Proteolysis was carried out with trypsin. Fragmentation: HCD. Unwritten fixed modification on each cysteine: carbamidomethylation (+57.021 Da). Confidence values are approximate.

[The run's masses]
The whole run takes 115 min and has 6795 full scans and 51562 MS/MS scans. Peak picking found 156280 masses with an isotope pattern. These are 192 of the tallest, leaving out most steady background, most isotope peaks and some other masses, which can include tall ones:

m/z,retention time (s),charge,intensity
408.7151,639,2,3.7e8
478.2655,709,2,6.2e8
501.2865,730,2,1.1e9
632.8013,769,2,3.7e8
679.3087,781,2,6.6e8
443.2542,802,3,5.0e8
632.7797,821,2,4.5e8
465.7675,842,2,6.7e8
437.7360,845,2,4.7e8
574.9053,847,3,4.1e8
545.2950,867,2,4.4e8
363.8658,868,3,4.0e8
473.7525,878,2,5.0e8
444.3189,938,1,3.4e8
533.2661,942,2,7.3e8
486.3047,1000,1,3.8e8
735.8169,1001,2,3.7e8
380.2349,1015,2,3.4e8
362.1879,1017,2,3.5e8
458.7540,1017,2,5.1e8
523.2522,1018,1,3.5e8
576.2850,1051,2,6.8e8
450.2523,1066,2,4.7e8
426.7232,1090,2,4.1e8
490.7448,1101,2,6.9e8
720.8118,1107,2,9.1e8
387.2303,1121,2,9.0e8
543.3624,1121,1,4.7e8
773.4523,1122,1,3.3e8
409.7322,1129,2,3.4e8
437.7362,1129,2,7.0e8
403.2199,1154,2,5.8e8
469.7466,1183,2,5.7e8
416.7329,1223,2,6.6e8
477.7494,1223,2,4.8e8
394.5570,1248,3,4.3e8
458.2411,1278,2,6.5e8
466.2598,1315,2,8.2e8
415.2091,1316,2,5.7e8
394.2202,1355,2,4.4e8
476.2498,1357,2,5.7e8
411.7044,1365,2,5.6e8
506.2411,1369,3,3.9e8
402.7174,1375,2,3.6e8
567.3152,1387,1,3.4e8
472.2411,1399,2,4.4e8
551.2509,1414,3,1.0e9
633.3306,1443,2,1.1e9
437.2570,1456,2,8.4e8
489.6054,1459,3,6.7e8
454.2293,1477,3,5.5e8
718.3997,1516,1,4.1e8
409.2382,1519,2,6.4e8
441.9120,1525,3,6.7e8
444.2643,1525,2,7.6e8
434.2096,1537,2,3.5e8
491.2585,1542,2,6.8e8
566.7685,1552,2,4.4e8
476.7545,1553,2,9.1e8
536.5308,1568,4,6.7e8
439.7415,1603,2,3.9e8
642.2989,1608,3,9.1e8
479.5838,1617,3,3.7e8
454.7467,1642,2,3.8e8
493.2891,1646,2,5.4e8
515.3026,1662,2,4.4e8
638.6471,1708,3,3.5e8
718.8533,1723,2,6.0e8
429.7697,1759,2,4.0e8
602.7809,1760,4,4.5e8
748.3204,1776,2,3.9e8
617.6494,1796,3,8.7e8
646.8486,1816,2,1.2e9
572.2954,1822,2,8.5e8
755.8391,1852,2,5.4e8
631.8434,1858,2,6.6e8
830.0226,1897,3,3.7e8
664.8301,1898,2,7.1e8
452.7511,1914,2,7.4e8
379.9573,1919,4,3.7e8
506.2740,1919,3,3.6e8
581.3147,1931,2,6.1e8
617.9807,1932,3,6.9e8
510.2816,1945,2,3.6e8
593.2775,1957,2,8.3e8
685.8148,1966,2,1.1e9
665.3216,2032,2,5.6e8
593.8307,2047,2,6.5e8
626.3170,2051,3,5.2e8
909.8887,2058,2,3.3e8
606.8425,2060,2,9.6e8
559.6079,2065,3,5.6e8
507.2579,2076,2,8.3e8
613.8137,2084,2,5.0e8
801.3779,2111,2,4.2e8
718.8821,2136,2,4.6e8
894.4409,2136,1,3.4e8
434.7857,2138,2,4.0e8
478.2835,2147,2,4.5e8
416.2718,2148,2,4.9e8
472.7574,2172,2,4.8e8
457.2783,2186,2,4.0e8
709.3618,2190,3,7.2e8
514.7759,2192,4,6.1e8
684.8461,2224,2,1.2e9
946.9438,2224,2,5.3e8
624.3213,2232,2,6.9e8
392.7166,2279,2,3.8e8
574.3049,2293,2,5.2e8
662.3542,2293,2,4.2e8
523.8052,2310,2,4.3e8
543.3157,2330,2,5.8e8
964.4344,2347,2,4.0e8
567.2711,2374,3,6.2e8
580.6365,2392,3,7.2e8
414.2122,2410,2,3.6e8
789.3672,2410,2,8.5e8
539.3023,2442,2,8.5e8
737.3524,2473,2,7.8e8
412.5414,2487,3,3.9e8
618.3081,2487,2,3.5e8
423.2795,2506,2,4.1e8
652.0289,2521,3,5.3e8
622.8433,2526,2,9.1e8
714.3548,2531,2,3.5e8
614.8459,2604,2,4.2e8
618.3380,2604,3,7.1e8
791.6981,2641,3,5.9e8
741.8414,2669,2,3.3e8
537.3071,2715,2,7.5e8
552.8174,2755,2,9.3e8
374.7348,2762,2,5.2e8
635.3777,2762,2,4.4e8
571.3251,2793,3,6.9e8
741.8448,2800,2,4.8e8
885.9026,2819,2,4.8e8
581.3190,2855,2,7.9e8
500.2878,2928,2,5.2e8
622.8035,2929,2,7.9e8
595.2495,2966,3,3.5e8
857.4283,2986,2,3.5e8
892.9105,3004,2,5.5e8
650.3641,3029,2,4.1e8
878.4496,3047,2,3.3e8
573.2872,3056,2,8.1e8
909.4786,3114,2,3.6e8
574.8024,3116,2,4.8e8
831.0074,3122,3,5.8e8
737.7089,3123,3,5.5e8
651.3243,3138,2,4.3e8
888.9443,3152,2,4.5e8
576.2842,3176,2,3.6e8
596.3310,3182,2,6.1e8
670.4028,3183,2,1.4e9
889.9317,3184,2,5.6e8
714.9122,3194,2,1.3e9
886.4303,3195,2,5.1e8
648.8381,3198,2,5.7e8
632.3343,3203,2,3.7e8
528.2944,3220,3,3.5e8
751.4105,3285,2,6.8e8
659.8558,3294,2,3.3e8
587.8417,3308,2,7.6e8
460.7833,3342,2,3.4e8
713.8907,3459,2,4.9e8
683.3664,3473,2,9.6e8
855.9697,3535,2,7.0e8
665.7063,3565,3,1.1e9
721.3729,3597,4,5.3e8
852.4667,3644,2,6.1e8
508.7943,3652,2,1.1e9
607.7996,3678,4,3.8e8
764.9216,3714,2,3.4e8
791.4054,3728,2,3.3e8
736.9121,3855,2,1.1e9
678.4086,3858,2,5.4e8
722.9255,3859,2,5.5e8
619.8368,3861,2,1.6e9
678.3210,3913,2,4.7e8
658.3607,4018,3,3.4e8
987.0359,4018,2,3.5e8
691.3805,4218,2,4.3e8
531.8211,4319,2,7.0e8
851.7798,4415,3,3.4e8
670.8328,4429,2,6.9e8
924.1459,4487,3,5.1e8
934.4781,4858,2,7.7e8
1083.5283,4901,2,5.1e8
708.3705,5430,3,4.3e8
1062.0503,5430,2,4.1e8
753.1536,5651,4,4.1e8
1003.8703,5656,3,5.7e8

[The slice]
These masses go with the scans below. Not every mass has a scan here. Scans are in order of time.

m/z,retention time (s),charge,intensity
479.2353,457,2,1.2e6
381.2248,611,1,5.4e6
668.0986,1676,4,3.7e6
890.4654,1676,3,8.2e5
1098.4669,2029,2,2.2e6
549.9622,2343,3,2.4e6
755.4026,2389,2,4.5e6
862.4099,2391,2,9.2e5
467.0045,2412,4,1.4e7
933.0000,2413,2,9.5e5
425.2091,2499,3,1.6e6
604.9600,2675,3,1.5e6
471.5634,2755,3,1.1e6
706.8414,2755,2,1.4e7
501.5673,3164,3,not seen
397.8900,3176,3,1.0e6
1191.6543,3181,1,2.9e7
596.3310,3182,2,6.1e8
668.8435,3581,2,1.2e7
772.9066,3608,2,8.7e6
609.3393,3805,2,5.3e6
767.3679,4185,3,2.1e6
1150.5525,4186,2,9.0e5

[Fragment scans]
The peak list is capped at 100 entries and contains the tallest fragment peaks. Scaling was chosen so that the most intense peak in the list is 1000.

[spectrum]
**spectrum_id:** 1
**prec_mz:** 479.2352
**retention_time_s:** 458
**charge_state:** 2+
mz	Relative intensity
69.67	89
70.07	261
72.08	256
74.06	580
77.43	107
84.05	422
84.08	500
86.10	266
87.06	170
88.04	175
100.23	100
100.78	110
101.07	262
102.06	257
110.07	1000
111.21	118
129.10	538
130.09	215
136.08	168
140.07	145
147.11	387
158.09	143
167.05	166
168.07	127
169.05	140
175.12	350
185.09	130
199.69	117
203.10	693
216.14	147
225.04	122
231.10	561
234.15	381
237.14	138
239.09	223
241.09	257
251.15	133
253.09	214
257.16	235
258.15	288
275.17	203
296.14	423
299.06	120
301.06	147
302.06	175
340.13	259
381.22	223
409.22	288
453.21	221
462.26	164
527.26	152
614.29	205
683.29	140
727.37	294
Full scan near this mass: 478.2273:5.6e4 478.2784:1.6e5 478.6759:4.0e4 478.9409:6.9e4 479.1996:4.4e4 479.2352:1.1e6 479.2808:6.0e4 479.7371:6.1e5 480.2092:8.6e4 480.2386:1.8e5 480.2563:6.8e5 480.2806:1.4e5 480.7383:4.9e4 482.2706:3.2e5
Ranking:
- TELSHDQK	99%
Fragment matches:
* 74.06 = a_1
* 84.05 = Imm-E-18
* 84.08 = Imm-K-17
* 86.10 = Imm-L/I
* 88.04 = Imm-D
* 101.07 = Imm-Q
* 102.06 = Imm-E
* 110.07 = Imm-H
* 129.10 = y_1-18
* 130.09 = y_1-17
* 147.11 = y_1
* 203.10 = a_2
* 231.10 = b_2
* 257.16 = y_2-18
* 258.15 = y_2-17
* 275.17 = y_2
* 340.13 = internal-SHD
* 453.21 = internal-LSHD
* 527.26 = y_4
* 614.29 = y_5
* 683.29 = b_6
* 727.37 = y_6

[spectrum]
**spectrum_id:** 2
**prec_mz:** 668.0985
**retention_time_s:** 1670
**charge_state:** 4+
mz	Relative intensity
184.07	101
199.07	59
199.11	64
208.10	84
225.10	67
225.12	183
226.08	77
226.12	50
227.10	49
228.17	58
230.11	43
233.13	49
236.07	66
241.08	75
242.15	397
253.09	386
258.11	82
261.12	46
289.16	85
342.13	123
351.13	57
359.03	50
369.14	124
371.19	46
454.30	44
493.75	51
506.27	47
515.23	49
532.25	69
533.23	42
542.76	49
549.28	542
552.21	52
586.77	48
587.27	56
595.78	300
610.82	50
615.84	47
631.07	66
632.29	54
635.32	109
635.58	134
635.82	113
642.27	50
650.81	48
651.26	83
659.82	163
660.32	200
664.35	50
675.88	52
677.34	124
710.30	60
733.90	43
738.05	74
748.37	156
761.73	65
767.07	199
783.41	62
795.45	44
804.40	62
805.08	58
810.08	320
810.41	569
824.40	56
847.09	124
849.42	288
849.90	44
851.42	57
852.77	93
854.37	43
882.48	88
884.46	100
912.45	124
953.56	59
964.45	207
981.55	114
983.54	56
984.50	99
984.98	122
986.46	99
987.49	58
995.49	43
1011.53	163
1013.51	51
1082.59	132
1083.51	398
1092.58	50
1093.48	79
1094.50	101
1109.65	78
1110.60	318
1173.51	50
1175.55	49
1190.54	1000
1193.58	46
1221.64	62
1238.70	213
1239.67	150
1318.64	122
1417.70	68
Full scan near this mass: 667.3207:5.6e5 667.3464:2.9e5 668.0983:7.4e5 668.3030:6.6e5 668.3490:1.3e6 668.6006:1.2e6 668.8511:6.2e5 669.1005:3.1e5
Ranking:
- IQESGGSRPQIVVKPEDTAQPYNR	99%
Fragment matches:
* 199.11 = internal-PE-28
* 225.12 = b_2-17
* 226.12 = internal-PQ
* 227.10 = internal-PE
* 228.17 = internal-VK
* 230.11 = internal-QE-28
* 233.13 = internal-PY-28
* 242.15 = b_2
* 258.11 = internal-QE
* 261.12 = internal-PY
* 289.16 = y_2
* 342.13 = internal-PED
* 371.19 = b_3
* 506.27 = y_13^3+
* 532.25 = y_4-17
* 549.28 = y_4
* 586.77 = y_10-18^2+
* 587.27 = y_10-17^2+
* 595.78 = y_10^2+
* 642.27 = b_7-17
* 650.81 = y_11-18^2+
* 659.82 = y_11^2+
* 660.32 = y_5-17
* 677.34 = y_5
* 738.05 = y_20^3+
* 748.37 = y_6
* 767.07 = y_21^3+
* 810.08 = y_22^3+
* 810.41 = y_22^3+ 13C
* 849.42 = y_7
* 852.77 = y_23^3+
* 884.46 = a_9
* 912.45 = b_9
* 964.45 = y_8
* 1093.48 = y_9
* 1173.51 = y_10-17
* 1190.54 = y_10
* 1318.64 = y_11
* 1417.70 = y_12

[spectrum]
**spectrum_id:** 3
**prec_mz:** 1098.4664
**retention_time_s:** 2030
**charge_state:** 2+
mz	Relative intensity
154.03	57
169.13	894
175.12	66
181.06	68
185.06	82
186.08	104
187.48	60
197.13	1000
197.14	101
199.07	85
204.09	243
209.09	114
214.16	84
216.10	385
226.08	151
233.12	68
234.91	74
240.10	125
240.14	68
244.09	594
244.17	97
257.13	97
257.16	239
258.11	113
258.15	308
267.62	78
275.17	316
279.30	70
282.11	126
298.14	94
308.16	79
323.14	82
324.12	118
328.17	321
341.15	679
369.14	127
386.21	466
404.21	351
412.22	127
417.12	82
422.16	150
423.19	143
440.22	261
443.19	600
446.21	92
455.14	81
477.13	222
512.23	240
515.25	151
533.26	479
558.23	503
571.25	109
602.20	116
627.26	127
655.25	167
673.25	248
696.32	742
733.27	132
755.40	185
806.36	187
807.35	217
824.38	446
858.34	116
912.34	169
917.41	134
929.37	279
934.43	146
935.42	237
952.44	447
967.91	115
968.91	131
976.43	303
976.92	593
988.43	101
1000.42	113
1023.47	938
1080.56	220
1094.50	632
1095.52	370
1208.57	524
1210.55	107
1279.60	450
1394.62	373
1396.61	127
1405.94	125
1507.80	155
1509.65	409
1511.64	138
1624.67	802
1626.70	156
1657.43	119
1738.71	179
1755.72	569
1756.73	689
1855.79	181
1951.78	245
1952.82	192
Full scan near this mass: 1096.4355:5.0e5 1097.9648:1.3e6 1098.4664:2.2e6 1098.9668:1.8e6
Ranking: unassigned

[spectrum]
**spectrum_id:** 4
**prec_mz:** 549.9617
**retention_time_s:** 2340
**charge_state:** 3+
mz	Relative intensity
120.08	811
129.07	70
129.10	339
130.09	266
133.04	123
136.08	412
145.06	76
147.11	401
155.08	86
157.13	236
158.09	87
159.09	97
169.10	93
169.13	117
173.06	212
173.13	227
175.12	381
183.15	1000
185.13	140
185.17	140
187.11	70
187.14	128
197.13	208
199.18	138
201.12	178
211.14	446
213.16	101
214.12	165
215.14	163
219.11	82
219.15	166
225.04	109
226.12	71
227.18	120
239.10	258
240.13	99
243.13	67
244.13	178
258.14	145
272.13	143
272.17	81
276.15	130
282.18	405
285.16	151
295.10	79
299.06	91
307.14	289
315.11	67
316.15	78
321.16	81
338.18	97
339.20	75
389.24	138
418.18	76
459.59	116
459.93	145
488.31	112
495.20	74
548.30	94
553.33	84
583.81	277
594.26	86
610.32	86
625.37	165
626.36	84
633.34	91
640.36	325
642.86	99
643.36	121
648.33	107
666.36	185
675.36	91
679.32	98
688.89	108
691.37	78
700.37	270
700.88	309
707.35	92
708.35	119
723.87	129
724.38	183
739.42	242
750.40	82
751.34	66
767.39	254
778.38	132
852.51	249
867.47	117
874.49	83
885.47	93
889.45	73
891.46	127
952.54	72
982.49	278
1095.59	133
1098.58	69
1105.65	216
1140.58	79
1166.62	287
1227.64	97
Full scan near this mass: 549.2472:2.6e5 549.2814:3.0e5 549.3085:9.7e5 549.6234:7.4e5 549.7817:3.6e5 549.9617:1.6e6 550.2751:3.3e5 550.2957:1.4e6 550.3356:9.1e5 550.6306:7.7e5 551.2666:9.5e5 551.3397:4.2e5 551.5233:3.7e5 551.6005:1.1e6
Ranking:
- DGVPIAIDNQHVIEK	99%
Fragment matches:
* 129.10 = y_1-18
* 130.09 = y_1-17
* 145.06 = a_2
* 147.11 = y_1
* 173.06 = b_2
* 244.13 = a_3
* 258.14 = y_2-18
* 272.13 = b_3
* 276.15 = y_2
* 282.18 = internal-PIA
* 389.24 = y_3
* 459.59 = y_12^3+
* 459.93 = y_12^3+ 13C
* 488.31 = y_4
* 495.20 = internal-DNQH
* 548.30 = y_9^2+
* 583.81 = y_10^2+
* 625.37 = y_5
* 640.36 = y_11^2+
* 688.89 = y_12^2+
* 867.47 = y_7
* 982.49 = y_8
* 1095.59 = y_9
* 1166.62 = y_10

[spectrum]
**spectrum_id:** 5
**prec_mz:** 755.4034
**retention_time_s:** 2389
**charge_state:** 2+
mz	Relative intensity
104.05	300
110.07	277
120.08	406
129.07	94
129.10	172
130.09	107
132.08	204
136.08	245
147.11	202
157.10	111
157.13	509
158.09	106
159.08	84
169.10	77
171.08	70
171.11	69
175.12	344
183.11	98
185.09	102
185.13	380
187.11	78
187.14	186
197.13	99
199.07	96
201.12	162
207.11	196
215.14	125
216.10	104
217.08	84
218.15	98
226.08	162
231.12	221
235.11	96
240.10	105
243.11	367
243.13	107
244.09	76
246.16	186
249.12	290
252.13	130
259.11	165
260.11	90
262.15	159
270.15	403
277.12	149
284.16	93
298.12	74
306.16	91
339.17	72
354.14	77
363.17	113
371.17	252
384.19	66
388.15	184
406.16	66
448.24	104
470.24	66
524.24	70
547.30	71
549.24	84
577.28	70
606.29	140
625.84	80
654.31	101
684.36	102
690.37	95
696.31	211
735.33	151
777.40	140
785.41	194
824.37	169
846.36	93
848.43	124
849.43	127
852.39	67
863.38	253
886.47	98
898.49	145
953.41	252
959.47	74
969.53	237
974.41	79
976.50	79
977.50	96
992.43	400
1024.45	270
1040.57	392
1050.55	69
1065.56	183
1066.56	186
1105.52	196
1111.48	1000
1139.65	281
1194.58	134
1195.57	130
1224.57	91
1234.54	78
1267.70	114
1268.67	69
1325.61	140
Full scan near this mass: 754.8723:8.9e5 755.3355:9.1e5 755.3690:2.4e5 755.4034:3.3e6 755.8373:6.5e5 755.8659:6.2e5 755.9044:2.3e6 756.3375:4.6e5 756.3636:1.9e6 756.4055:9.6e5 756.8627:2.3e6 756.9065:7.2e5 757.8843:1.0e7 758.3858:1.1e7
Ranking:
- NQQVAALTHQMIR	99%
Fragment matches:
* 104.05 = Imm-M
* 110.07 = Imm-H
* 158.09 = y_1-17
* 175.12 = y_1
* 226.08 = b_2-17
* 243.11 = b_2
* 354.14 = b_3-17
* 371.17 = b_3
* 470.24 = b_4
* 524.24 = b_5-17
* 547.30 = y_4
* 625.84 = y_11-17^2+
* 684.36 = y_5
* 785.41 = y_6
* 898.49 = y_7
* 969.53 = y_8
* 1040.57 = y_9
* 1267.70 = y_11

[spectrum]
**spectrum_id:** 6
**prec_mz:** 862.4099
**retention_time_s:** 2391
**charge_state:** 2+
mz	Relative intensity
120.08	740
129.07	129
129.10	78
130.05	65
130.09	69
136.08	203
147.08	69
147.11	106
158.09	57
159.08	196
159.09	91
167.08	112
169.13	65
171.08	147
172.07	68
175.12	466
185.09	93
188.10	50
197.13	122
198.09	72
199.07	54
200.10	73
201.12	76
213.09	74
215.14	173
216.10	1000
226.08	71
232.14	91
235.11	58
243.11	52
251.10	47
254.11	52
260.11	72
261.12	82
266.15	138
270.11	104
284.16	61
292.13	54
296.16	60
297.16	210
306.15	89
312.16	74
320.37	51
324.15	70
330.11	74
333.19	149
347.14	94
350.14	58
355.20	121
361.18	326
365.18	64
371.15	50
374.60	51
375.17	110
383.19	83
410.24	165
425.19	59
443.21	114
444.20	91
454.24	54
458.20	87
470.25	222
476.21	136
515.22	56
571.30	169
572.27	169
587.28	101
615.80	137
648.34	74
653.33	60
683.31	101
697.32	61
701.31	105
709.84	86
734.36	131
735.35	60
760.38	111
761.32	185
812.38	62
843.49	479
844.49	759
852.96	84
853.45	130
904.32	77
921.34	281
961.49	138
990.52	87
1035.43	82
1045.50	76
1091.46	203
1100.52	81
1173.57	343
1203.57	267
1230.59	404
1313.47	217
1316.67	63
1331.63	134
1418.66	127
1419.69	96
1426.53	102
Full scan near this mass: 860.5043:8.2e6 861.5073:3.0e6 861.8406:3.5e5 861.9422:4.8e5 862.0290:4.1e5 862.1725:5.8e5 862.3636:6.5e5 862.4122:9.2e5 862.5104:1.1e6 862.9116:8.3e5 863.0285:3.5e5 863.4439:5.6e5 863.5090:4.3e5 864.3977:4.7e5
Ranking:
- TGFSTGPDVQYTHWK	99%
Fragment matches:
* 120.08 = Imm-F
* 129.10 = y_1-18
* 130.09 = y_1-17
* 136.08 = Imm-Y
* 147.11 = y_1
* 159.08 = b_2
* 159.09 = Imm-W
* 270.11 = internal-GPD
* 292.13 = internal-GFS
* 306.15 = b_3
* 312.16 = internal-PDV
* 333.19 = y_2
* 371.15 = internal-TGPD
* 375.17 = b_4-18
* 470.25 = y_3
* 476.21 = b_5-18
* 571.30 = y_4
* 587.28 = y_9^2+
* 615.80 = y_10^2+
* 709.84 = y_12^2+
* 734.36 = y_5
* 961.49 = y_7
* 1173.57 = y_9
* 1230.59 = y_10
* 1331.63 = y_11
* 1418.66 = y_12

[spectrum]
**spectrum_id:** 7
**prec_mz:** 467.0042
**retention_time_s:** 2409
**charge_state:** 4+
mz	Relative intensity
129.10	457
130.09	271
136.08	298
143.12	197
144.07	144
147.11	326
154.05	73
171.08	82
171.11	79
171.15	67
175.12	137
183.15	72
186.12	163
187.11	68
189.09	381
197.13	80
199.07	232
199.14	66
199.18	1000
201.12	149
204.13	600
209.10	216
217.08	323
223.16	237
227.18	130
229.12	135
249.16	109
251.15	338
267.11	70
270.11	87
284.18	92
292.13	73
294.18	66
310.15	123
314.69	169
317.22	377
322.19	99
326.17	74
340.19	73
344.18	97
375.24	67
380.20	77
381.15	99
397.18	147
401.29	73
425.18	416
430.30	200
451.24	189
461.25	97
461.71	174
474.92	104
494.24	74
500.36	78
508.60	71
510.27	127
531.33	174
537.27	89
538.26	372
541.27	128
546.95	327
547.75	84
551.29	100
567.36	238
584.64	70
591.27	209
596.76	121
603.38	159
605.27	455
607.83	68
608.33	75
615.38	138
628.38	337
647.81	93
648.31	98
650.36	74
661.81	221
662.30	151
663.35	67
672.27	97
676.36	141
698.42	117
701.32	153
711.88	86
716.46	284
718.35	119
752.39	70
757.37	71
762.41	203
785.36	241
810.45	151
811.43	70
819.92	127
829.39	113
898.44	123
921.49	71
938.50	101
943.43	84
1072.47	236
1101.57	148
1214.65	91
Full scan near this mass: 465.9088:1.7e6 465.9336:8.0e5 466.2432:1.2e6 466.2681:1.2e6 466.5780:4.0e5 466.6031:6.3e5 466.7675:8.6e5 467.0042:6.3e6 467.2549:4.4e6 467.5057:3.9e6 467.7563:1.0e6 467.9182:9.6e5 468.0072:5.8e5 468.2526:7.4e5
Ranking:
- LIDTAHLYQNEHIIGK	99%
Fragment matches:
* 129.10 = y_1-18
* 130.09 = y_1-17
* 136.08 = Imm-Y
* 147.11 = y_1
* 186.12 = y_2-18
* 187.11 = y_2-17
* 199.18 = a_2
* 204.13 = y_2
* 227.18 = b_2
* 284.18 = y_5^2+
* 310.15 = internal-TAH
* 317.22 = y_3
* 322.19 = internal-AHL
* 326.17 = b_6^2+
* 381.15 = internal-NEH
* 425.18 = internal-DTAH
* 430.30 = y_4
* 451.24 = y_11^3+
* 461.25 = y_8-17^2+
* 474.92 = y_12^3+
* 494.24 = internal-NEHI
* 508.60 = y_13^3+
* 546.95 = y_14^3+
* 551.29 = y_9^2+
* 567.36 = y_5
* 584.64 = y_15^3+
* 607.83 = y_10^2+
* 608.33 = y_10^2+ 13C
* 676.36 = y_11^2+
* 711.88 = y_12^2+
* 718.35 = b_12^2+
* 810.45 = y_7
* 819.92 = y_14^2+
* 921.49 = y_8-17
* 938.50 = y_8
* 1101.57 = y_9
* 1214.65 = y_10

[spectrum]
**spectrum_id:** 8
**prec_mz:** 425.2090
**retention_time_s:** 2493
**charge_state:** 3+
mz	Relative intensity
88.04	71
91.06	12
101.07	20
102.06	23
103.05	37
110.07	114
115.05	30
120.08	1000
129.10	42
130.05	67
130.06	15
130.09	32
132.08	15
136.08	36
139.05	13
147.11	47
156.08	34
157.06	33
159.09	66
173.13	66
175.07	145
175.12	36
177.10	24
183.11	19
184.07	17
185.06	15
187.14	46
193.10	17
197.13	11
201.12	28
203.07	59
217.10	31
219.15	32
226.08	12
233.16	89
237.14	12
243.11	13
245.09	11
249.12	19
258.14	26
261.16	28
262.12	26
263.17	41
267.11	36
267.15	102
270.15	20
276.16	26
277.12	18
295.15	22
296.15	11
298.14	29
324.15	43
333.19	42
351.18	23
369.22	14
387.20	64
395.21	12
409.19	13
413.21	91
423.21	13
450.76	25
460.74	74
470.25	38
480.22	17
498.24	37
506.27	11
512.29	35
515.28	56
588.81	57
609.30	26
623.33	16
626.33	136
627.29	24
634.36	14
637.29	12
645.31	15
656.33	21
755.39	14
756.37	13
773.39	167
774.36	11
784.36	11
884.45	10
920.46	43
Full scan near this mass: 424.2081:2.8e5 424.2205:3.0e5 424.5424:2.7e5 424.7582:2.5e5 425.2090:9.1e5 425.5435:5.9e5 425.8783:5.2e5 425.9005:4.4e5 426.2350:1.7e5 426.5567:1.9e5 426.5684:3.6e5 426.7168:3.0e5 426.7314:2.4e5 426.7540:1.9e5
Ranking:
- FNQEVWHWK	99%
Fragment matches:
* 101.07 = Imm-Q
* 102.06 = Imm-E
* 110.07 = Imm-H
* 120.08 = Imm-F
* 129.10 = y_1-18
* 130.09 = y_1-17
* 147.11 = y_1
* 159.09 = Imm-W
* 245.09 = b_2-17
* 262.12 = b_2
* 333.19 = y_2
* 423.21 = internal-VWH
* 470.25 = y_3
* 498.24 = y_7-17^2+
* 656.33 = y_4
* 755.39 = y_5
* 884.45 = y_6

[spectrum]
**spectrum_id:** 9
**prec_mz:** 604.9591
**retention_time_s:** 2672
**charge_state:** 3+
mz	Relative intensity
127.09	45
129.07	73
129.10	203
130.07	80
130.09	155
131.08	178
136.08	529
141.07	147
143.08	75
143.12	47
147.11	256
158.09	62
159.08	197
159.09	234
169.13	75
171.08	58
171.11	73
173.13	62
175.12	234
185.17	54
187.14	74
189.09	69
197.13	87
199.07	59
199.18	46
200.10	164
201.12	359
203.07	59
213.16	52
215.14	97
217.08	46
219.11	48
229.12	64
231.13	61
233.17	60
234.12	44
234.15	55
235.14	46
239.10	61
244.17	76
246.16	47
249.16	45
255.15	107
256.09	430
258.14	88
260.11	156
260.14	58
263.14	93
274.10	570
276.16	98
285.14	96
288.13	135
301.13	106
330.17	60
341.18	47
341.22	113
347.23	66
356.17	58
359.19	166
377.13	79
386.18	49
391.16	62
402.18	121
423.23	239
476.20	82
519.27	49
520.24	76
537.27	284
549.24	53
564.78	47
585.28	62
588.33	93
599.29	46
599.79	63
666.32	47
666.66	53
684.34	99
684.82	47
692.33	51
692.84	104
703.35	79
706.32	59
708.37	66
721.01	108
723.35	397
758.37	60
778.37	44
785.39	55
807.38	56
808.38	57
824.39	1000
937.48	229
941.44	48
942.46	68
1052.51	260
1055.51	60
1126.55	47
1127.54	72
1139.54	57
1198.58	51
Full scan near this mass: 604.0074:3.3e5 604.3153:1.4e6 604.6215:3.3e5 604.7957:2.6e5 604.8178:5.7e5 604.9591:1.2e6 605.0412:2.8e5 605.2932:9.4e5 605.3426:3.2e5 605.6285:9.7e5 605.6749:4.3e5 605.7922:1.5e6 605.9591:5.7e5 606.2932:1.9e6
Ranking:
- AAGMVWAANTHDGAWVR	90%
Fragment matches:
* 143.08 = b_2
* 158.09 = y_1-17
* 159.09 = Imm-W
* 175.12 = y_1
* 200.10 = b_3
* 588.33 = y_5
* 599.29 = y_11^2+
* 599.79 = y_11^2+ 13C
* 692.33 = y_12^2+
* 703.35 = y_6
* 758.37 = b_8
* 807.38 = y_14^2+
* 941.44 = y_8
* 1055.51 = y_9
* 1126.55 = y_10
Probable second peptide in the scan: ASDITWNFEK (2+, m/z 605.79): y_1 147.11, b_2 159.08, b_3 274.10, y_2 276.16, y_3 423.23, y_4 537.27, y_5 723.35, y_6 824.39, y_7 937.48, y_8 1052.51, y_9 1139.54

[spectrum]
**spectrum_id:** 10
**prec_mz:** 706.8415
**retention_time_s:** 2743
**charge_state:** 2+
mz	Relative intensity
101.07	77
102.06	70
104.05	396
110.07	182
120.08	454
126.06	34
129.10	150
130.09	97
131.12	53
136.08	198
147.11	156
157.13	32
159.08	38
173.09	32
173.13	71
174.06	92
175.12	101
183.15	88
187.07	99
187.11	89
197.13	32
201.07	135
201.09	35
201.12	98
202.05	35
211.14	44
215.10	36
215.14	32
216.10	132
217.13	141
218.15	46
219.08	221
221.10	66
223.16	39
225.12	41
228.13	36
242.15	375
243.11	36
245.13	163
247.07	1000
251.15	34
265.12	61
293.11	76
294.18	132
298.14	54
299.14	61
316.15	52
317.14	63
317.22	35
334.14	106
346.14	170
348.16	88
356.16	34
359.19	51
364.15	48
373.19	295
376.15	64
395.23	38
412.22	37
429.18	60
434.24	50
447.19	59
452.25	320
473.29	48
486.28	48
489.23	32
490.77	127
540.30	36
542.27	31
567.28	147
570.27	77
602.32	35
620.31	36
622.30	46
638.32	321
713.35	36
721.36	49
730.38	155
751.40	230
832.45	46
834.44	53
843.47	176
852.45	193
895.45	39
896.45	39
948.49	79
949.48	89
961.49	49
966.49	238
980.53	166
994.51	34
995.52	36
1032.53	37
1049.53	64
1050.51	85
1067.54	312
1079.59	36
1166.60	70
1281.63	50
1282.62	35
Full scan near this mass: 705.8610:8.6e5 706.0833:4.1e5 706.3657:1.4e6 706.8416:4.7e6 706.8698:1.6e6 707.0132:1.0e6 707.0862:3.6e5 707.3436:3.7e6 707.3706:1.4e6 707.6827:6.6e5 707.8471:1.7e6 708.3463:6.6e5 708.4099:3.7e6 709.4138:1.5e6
Ranking:
- MDVTNTLADGTFK	99%
Fragment matches:
* 104.05 = Imm-M
* 120.08 = Imm-F
* 129.10 = y_1-18
* 130.09 = y_1-17
* 147.11 = y_1
* 159.08 = internal-GT
* 173.13 = internal-VT-28
* 187.07 = internal-AD
* 187.11 = internal-DV-28
* 197.13 = internal-TL-18
* 201.12 = internal-VT
* 215.10 = internal-DV
* 215.14 = internal-TL
* 216.10 = internal-TN
* 219.08 = a_2
* 247.07 = b_2
* 294.18 = y_2
* 298.14 = internal-DVT-18
* 299.14 = internal-TNT-18
* 316.15 = internal-DVT
* 317.14 = internal-TNT
* 346.14 = b_3
* 395.23 = y_3
* 429.18 = b_4-18
* 434.24 = y_4-18
* 447.19 = b_4
* 452.25 = y_4
* 567.28 = y_5
* 638.32 = y_6
* 751.40 = y_7
* 834.44 = y_8-18
* 852.45 = y_8
* 966.49 = y_9
* 1049.53 = y_10-18
* 1050.51 = y_10-17
* 1067.54 = y_10
* 1166.60 = y_11
* 1281.63 = y_12
Probable second peptide in the scan: YEAVNLVTGSMAR (2+, m/z 705.86): y_1 175.12, b_2 293.11, b_3 364.15, y_6 622.30, y_7 721.36, y_9 948.49

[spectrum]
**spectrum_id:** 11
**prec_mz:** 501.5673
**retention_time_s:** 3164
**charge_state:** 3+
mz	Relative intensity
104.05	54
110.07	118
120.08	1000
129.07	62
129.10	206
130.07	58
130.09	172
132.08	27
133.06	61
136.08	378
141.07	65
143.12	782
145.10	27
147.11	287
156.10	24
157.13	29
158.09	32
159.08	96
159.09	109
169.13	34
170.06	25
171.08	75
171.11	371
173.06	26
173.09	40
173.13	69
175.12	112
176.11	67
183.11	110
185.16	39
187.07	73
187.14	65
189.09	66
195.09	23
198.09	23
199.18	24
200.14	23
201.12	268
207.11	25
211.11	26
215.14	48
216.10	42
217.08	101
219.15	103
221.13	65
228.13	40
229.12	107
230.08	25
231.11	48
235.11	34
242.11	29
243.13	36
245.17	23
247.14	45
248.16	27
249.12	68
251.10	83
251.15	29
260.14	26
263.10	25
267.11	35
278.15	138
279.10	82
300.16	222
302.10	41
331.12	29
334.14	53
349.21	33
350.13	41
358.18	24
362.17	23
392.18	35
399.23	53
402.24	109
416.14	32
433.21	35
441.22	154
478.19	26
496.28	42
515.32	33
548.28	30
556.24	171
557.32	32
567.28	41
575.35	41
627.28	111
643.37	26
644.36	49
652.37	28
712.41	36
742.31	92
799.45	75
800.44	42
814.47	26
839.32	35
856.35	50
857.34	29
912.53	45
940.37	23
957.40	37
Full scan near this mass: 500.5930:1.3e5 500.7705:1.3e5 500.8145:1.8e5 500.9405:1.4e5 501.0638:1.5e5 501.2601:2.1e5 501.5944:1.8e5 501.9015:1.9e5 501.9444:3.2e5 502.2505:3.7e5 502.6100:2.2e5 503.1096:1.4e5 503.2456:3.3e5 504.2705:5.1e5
Ranking:
- GLEVFTNDADYMK	99%
Fragment matches:
* 104.05 = Imm-M
* 120.08 = Imm-F
* 129.10 = y_1-18
* 130.09 = y_1-17
* 136.08 = Imm-Y
* 143.12 = a_2
* 147.11 = y_1
* 159.08 = internal-DA-28
* 171.11 = b_2
* 187.07 = internal-DA
* 198.09 = internal-TN-18
* 201.12 = internal-EV-28
* 211.11 = internal-EV-18
* 215.14 = internal-LE-28
* 216.10 = internal-TN
* 219.15 = internal-VF-28
* 221.13 = internal-FT-28
* 229.12 = internal-EV
* 230.08 = internal-ND
* 231.11 = internal-FT-18
* 243.13 = internal-LE
* 247.14 = internal-VF
* 249.12 = internal-FT
* 251.10 = internal-DY-28
* 260.14 = y_2-18
* 278.15 = y_2
* 279.10 = internal-DY
* 300.16 = b_3
* 302.10 = internal-DAD
* 331.12 = internal-TND
* 350.13 = internal-ADY
* 399.23 = b_4
* 416.14 = internal-NDAD
* 441.22 = y_3
* 478.19 = internal-FTND
* 556.24 = y_4
* 627.28 = y_5
* 742.31 = y_6
* 839.32 = y_7-17
* 856.35 = y_7
* 940.37 = y_8-17
* 957.40 = y_8

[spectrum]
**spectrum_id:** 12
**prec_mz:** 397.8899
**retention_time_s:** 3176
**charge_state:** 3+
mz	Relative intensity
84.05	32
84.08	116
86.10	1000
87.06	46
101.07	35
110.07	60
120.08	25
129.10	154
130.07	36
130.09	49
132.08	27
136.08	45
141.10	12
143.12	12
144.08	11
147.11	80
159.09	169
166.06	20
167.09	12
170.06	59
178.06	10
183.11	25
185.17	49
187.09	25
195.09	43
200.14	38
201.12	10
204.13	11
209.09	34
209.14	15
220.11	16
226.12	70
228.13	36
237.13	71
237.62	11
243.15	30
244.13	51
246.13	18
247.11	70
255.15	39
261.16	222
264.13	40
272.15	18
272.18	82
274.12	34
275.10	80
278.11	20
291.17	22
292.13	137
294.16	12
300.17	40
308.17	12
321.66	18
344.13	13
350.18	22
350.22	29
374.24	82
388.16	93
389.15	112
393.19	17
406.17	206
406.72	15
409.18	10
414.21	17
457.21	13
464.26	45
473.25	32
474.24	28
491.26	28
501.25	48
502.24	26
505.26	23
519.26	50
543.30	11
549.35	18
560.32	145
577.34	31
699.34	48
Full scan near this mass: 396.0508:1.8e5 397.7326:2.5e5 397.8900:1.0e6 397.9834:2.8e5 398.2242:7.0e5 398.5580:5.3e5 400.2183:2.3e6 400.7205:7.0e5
Ranking:
- QYNIIWLNK	99%
Fragment matches:
* 84.05 = Imm-Q-17
* 84.08 = Imm-K-17
* 86.10 = Imm-L/I
* 87.06 = Imm-N
* 101.07 = a_1
* 129.10 = y_1-18
* 130.09 = y_1-17
* 136.08 = Imm-Y
* 147.11 = y_1
* 159.09 = Imm-W
* 200.14 = internal-NI-28
* 228.13 = internal-NI
* 243.15 = y_2-18
* 244.13 = y_2-17
* 261.16 = y_2
* 264.13 = a_2
* 272.15 = y_4-17^2+
* 272.18 = internal-IW-28
* 274.12 = b_2-18
* 275.10 = b_2-17
* 278.11 = internal-YN
* 292.13 = b_2
* 300.17 = internal-IW
* 374.24 = y_3
* 388.16 = b_3-18
* 389.15 = b_3-17
* 406.17 = b_3
* 414.21 = internal-WLN
* 491.26 = a_4
* 501.25 = b_4-18
* 519.26 = b_4
* 543.30 = y_4-17
* 560.32 = y_4

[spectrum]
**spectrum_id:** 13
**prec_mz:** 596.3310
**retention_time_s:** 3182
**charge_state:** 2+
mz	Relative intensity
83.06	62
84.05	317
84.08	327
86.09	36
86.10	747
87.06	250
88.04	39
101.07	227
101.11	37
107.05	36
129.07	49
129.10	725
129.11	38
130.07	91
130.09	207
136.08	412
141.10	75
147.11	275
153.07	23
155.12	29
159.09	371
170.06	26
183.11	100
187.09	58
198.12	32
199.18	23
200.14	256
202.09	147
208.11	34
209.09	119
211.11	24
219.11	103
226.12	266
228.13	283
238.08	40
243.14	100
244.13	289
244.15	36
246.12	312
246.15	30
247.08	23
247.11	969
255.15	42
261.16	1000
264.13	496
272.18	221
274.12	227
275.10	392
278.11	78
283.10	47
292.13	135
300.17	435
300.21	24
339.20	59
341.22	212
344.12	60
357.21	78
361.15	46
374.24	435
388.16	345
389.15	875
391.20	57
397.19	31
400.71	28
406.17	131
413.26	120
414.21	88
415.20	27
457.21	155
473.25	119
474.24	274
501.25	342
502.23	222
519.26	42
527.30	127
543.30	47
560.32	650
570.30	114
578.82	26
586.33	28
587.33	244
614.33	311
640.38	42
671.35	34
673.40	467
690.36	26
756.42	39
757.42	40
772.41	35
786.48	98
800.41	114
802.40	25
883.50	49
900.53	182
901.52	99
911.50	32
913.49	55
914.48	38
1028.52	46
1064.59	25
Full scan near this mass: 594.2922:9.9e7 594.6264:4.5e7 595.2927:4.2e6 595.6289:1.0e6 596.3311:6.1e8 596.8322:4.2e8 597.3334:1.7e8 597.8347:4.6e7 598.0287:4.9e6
The same neutral mass as scan 12, in a different charge state and at about the same time. The peaks in common include scan 12's b_2, b_3, b_4, y_1, y_2, y_3 and y_4.
Ranking:
- QYNIIWLNK	99%
Fragment matches:
* 84.05 = Imm-Q-17
* 84.08 = Imm-K-17
* 86.10 = Imm-L/I
* 87.06 = Imm-N
* 101.07 = a_1
* 101.11 = Imm-K
* 129.10 = y_1-18
* 130.09 = y_1-17
* 136.08 = Imm-Y
* 147.11 = y_1
* 159.09 = Imm-W
* 200.14 = internal-NI-28
* 228.13 = internal-NI
* 243.14 = y_2-18
* 244.13 = y_2-17
* 261.16 = y_2
* 264.13 = a_2
* 272.18 = internal-IW-28
* 274.12 = b_2-18
* 275.10 = b_2-17
* 278.11 = internal-YN
* 292.13 = b_2
* 300.17 = internal-IW
* 341.22 = internal-NII
* 357.21 = y_3-17
* 374.24 = y_3
* 388.16 = b_3-18
* 389.15 = b_3-17
* 391.20 = internal-YNI
* 406.17 = b_3
* 413.26 = internal-IIW
* 414.21 = internal-WLN
* 501.25 = b_4-18
* 502.23 = b_4-17
* 519.26 = b_4
* 527.30 = internal-NIIW
* 543.30 = y_4-17
* 560.32 = y_4
* 587.33 = precursor-18^2+
* 614.33 = b_5-18
* 673.40 = y_5
* 786.48 = y_6
* 800.41 = b_6-18
* 883.50 = y_7-17
* 900.53 = y_7
* 913.49 = b_7-18
* 914.48 = b_7-17
* 1028.52 = b_8-17

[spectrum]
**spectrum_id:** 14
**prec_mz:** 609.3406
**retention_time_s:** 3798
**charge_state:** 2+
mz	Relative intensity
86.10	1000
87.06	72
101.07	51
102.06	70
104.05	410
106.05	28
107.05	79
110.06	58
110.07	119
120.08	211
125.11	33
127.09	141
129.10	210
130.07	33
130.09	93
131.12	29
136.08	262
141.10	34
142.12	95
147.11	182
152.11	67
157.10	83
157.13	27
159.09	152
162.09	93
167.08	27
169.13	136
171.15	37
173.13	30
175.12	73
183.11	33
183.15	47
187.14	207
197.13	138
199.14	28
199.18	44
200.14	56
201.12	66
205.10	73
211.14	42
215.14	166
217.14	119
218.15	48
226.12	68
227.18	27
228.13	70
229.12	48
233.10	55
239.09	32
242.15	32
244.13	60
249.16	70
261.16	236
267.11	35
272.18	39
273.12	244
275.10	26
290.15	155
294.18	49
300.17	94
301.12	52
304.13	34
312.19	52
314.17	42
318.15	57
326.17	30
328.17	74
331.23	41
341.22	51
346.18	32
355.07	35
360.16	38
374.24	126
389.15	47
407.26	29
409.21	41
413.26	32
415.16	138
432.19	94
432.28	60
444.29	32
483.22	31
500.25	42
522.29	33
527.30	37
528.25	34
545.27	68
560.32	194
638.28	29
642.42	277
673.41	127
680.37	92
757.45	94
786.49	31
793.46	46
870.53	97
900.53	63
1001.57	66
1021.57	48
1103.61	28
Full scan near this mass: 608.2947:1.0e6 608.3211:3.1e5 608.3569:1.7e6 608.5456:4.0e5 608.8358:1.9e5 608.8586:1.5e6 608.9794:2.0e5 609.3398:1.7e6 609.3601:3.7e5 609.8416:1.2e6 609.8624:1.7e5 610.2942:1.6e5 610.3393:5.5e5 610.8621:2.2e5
Against scan 12, this peptide measures about 26.02 Da heavier. The peaks in common include scan 12's y_1, y_2, y_3 and y_4. Moved by the same mass: that scan's b_2 to 318.15, b_3 to 432.19, b_4 to 545.27.
Ranking:
- (+26.02)-QYNIIWLNK	85%
Fragment matches:
* 86.10 = Imm-L/I
* 87.06 = Imm-N
* 101.07 = Imm-Q
* 127.09 = a_1
* 129.10 = y_1-18
* 130.09 = y_1-17
* 136.08 = Imm-Y
* 147.11 = y_1
* 159.09 = Imm-W
* 244.13 = y_2-17
* 261.16 = y_2
* 290.15 = a_2
* 301.12 = b_2-17
* 318.15 = b_2
* 341.22 = internal-NII
* 374.24 = y_3
* 413.26 = internal-IIW
* 415.16 = b_3-17
* 432.19 = b_3
* 527.30 = internal-NIIW
* 528.25 = b_4-17
* 545.27 = b_4
* 560.32 = y_4
* 673.41 = y_5
* 786.49 = y_6
* 900.53 = y_7

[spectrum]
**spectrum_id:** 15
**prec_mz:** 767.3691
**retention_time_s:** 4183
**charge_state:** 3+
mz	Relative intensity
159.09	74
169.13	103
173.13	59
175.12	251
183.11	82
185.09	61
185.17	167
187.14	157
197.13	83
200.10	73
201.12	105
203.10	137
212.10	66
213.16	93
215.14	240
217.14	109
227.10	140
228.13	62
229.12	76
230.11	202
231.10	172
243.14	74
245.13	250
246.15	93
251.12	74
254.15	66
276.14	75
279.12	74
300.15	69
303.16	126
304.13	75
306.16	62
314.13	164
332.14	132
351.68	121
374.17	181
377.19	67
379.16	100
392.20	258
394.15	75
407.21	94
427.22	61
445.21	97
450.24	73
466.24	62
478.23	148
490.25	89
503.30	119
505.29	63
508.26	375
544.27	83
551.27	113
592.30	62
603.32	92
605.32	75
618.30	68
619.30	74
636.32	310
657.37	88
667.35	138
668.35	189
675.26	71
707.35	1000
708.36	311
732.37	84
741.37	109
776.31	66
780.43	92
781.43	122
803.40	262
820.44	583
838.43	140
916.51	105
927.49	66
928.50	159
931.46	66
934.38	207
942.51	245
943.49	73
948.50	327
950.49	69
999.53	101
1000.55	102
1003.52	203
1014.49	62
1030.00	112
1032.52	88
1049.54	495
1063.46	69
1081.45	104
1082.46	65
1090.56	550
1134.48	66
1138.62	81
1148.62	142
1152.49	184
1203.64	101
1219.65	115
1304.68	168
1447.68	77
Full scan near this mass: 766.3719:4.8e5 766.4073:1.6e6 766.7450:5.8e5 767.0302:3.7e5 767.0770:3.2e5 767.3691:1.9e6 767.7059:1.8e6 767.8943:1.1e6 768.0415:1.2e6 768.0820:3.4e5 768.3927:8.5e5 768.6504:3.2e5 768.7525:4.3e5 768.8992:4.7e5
Ranking:
- ASYGVDDPEFAVTQLAQTTMR	99%
Fragment matches:
* 175.12 = y_1
* 304.13 = b_3-18
* 306.16 = y_2
* 374.17 = internal-PEF
* 379.16 = b_4
* 407.21 = y_3
* 445.21 = internal-PEFA
* 450.24 = a_5
* 478.23 = b_5
* 490.25 = y_4-18
* 508.26 = y_4
* 618.30 = y_5-18
* 636.32 = y_5
* 707.35 = y_6
* 803.40 = y_7-17
* 820.44 = y_7
* 931.46 = y_8-17
* 934.38 = b_9
* 948.50 = y_8
* 1032.52 = y_9-17
* 1049.54 = y_9
* 1081.45 = b_10
* 1134.48 = b_11-18
* 1148.62 = y_10
* 1152.49 = b_11
* 1219.65 = y_11

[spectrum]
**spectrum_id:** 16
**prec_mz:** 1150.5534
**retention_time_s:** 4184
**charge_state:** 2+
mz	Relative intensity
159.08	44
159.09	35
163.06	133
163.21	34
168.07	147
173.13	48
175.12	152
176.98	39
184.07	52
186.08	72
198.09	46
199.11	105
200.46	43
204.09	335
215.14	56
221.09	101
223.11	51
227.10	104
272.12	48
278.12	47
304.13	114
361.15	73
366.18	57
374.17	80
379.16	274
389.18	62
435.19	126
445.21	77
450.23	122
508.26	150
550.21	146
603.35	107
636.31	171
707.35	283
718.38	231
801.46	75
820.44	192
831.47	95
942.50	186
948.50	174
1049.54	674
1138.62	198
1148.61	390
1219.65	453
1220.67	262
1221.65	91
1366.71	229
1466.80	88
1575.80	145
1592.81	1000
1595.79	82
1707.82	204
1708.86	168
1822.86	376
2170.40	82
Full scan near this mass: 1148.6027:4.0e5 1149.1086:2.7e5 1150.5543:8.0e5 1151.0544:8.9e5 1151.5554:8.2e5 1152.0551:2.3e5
Same neutral mass as scan 15, in a different charge state and at about the same time. Recurring here: scan 15's y_4, y_5, y_6, y_7, y_8, y_9, y_10 and y_11.
Ranking:
- ASYGVDDPEFAVTQLAQTTMR	99%
Fragment matches:
* 159.08 = b_2
* 175.12 = y_1
* 199.11 = internal-PE-28
* 221.09 = internal-YG
* 227.10 = internal-PE
* 272.12 = internal-GVD
* 304.13 = b_3-18
* 361.15 = b_4-18
* 374.17 = internal-PEF
* 379.16 = b_4
* 435.19 = internal-YGVD
* 445.21 = internal-PEFA
* 508.26 = y_4
* 636.31 = y_5
* 707.35 = y_6
* 820.44 = y_7
* 948.50 = y_8
* 1049.54 = y_9
* 1148.61 = y_10
* 1219.65 = y_11
* 1366.71 = y_12
* 1575.80 = y_14-17
* 1592.81 = y_14
* 1707.82 = y_15
* 1822.86 = y_16

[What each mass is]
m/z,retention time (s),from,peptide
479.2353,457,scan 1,TELSHDQK
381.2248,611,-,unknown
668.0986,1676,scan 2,IQESGGSRPQIVVKPEDTAQPYNR
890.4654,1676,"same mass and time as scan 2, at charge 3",IQESGGSRPQIVVKPEDTAQPYNR
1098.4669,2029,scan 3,unknown
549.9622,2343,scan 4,DGVPIAIDNQHVIEK
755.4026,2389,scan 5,NQQVAALTHQMIR
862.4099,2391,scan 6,TGFSTGPDVQYTHWK
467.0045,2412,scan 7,LIDTAHLYQNEHIIGK
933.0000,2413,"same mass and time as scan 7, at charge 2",LIDTAHLYQNEHIIGK
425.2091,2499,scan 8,FNQEVWHWK
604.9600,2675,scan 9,AAGMVWAANTHDGAWVR
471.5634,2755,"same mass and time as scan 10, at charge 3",MDVTNTLADGTFK
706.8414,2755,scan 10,MDVTNTLADGTFK
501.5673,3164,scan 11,GLEVFTNDADYMK
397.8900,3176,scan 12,QYNIIWLNK
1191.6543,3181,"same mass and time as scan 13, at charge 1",QYNIIWLNK
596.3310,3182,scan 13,QYNIIWLNK
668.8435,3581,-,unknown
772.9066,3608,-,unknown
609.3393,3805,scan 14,(+26.02)-QYNIIWLNK
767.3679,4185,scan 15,ASYGVDDPEFAVTQLAQTTMR
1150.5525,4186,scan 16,ASYGVDDPEFAVTQLAQTTMR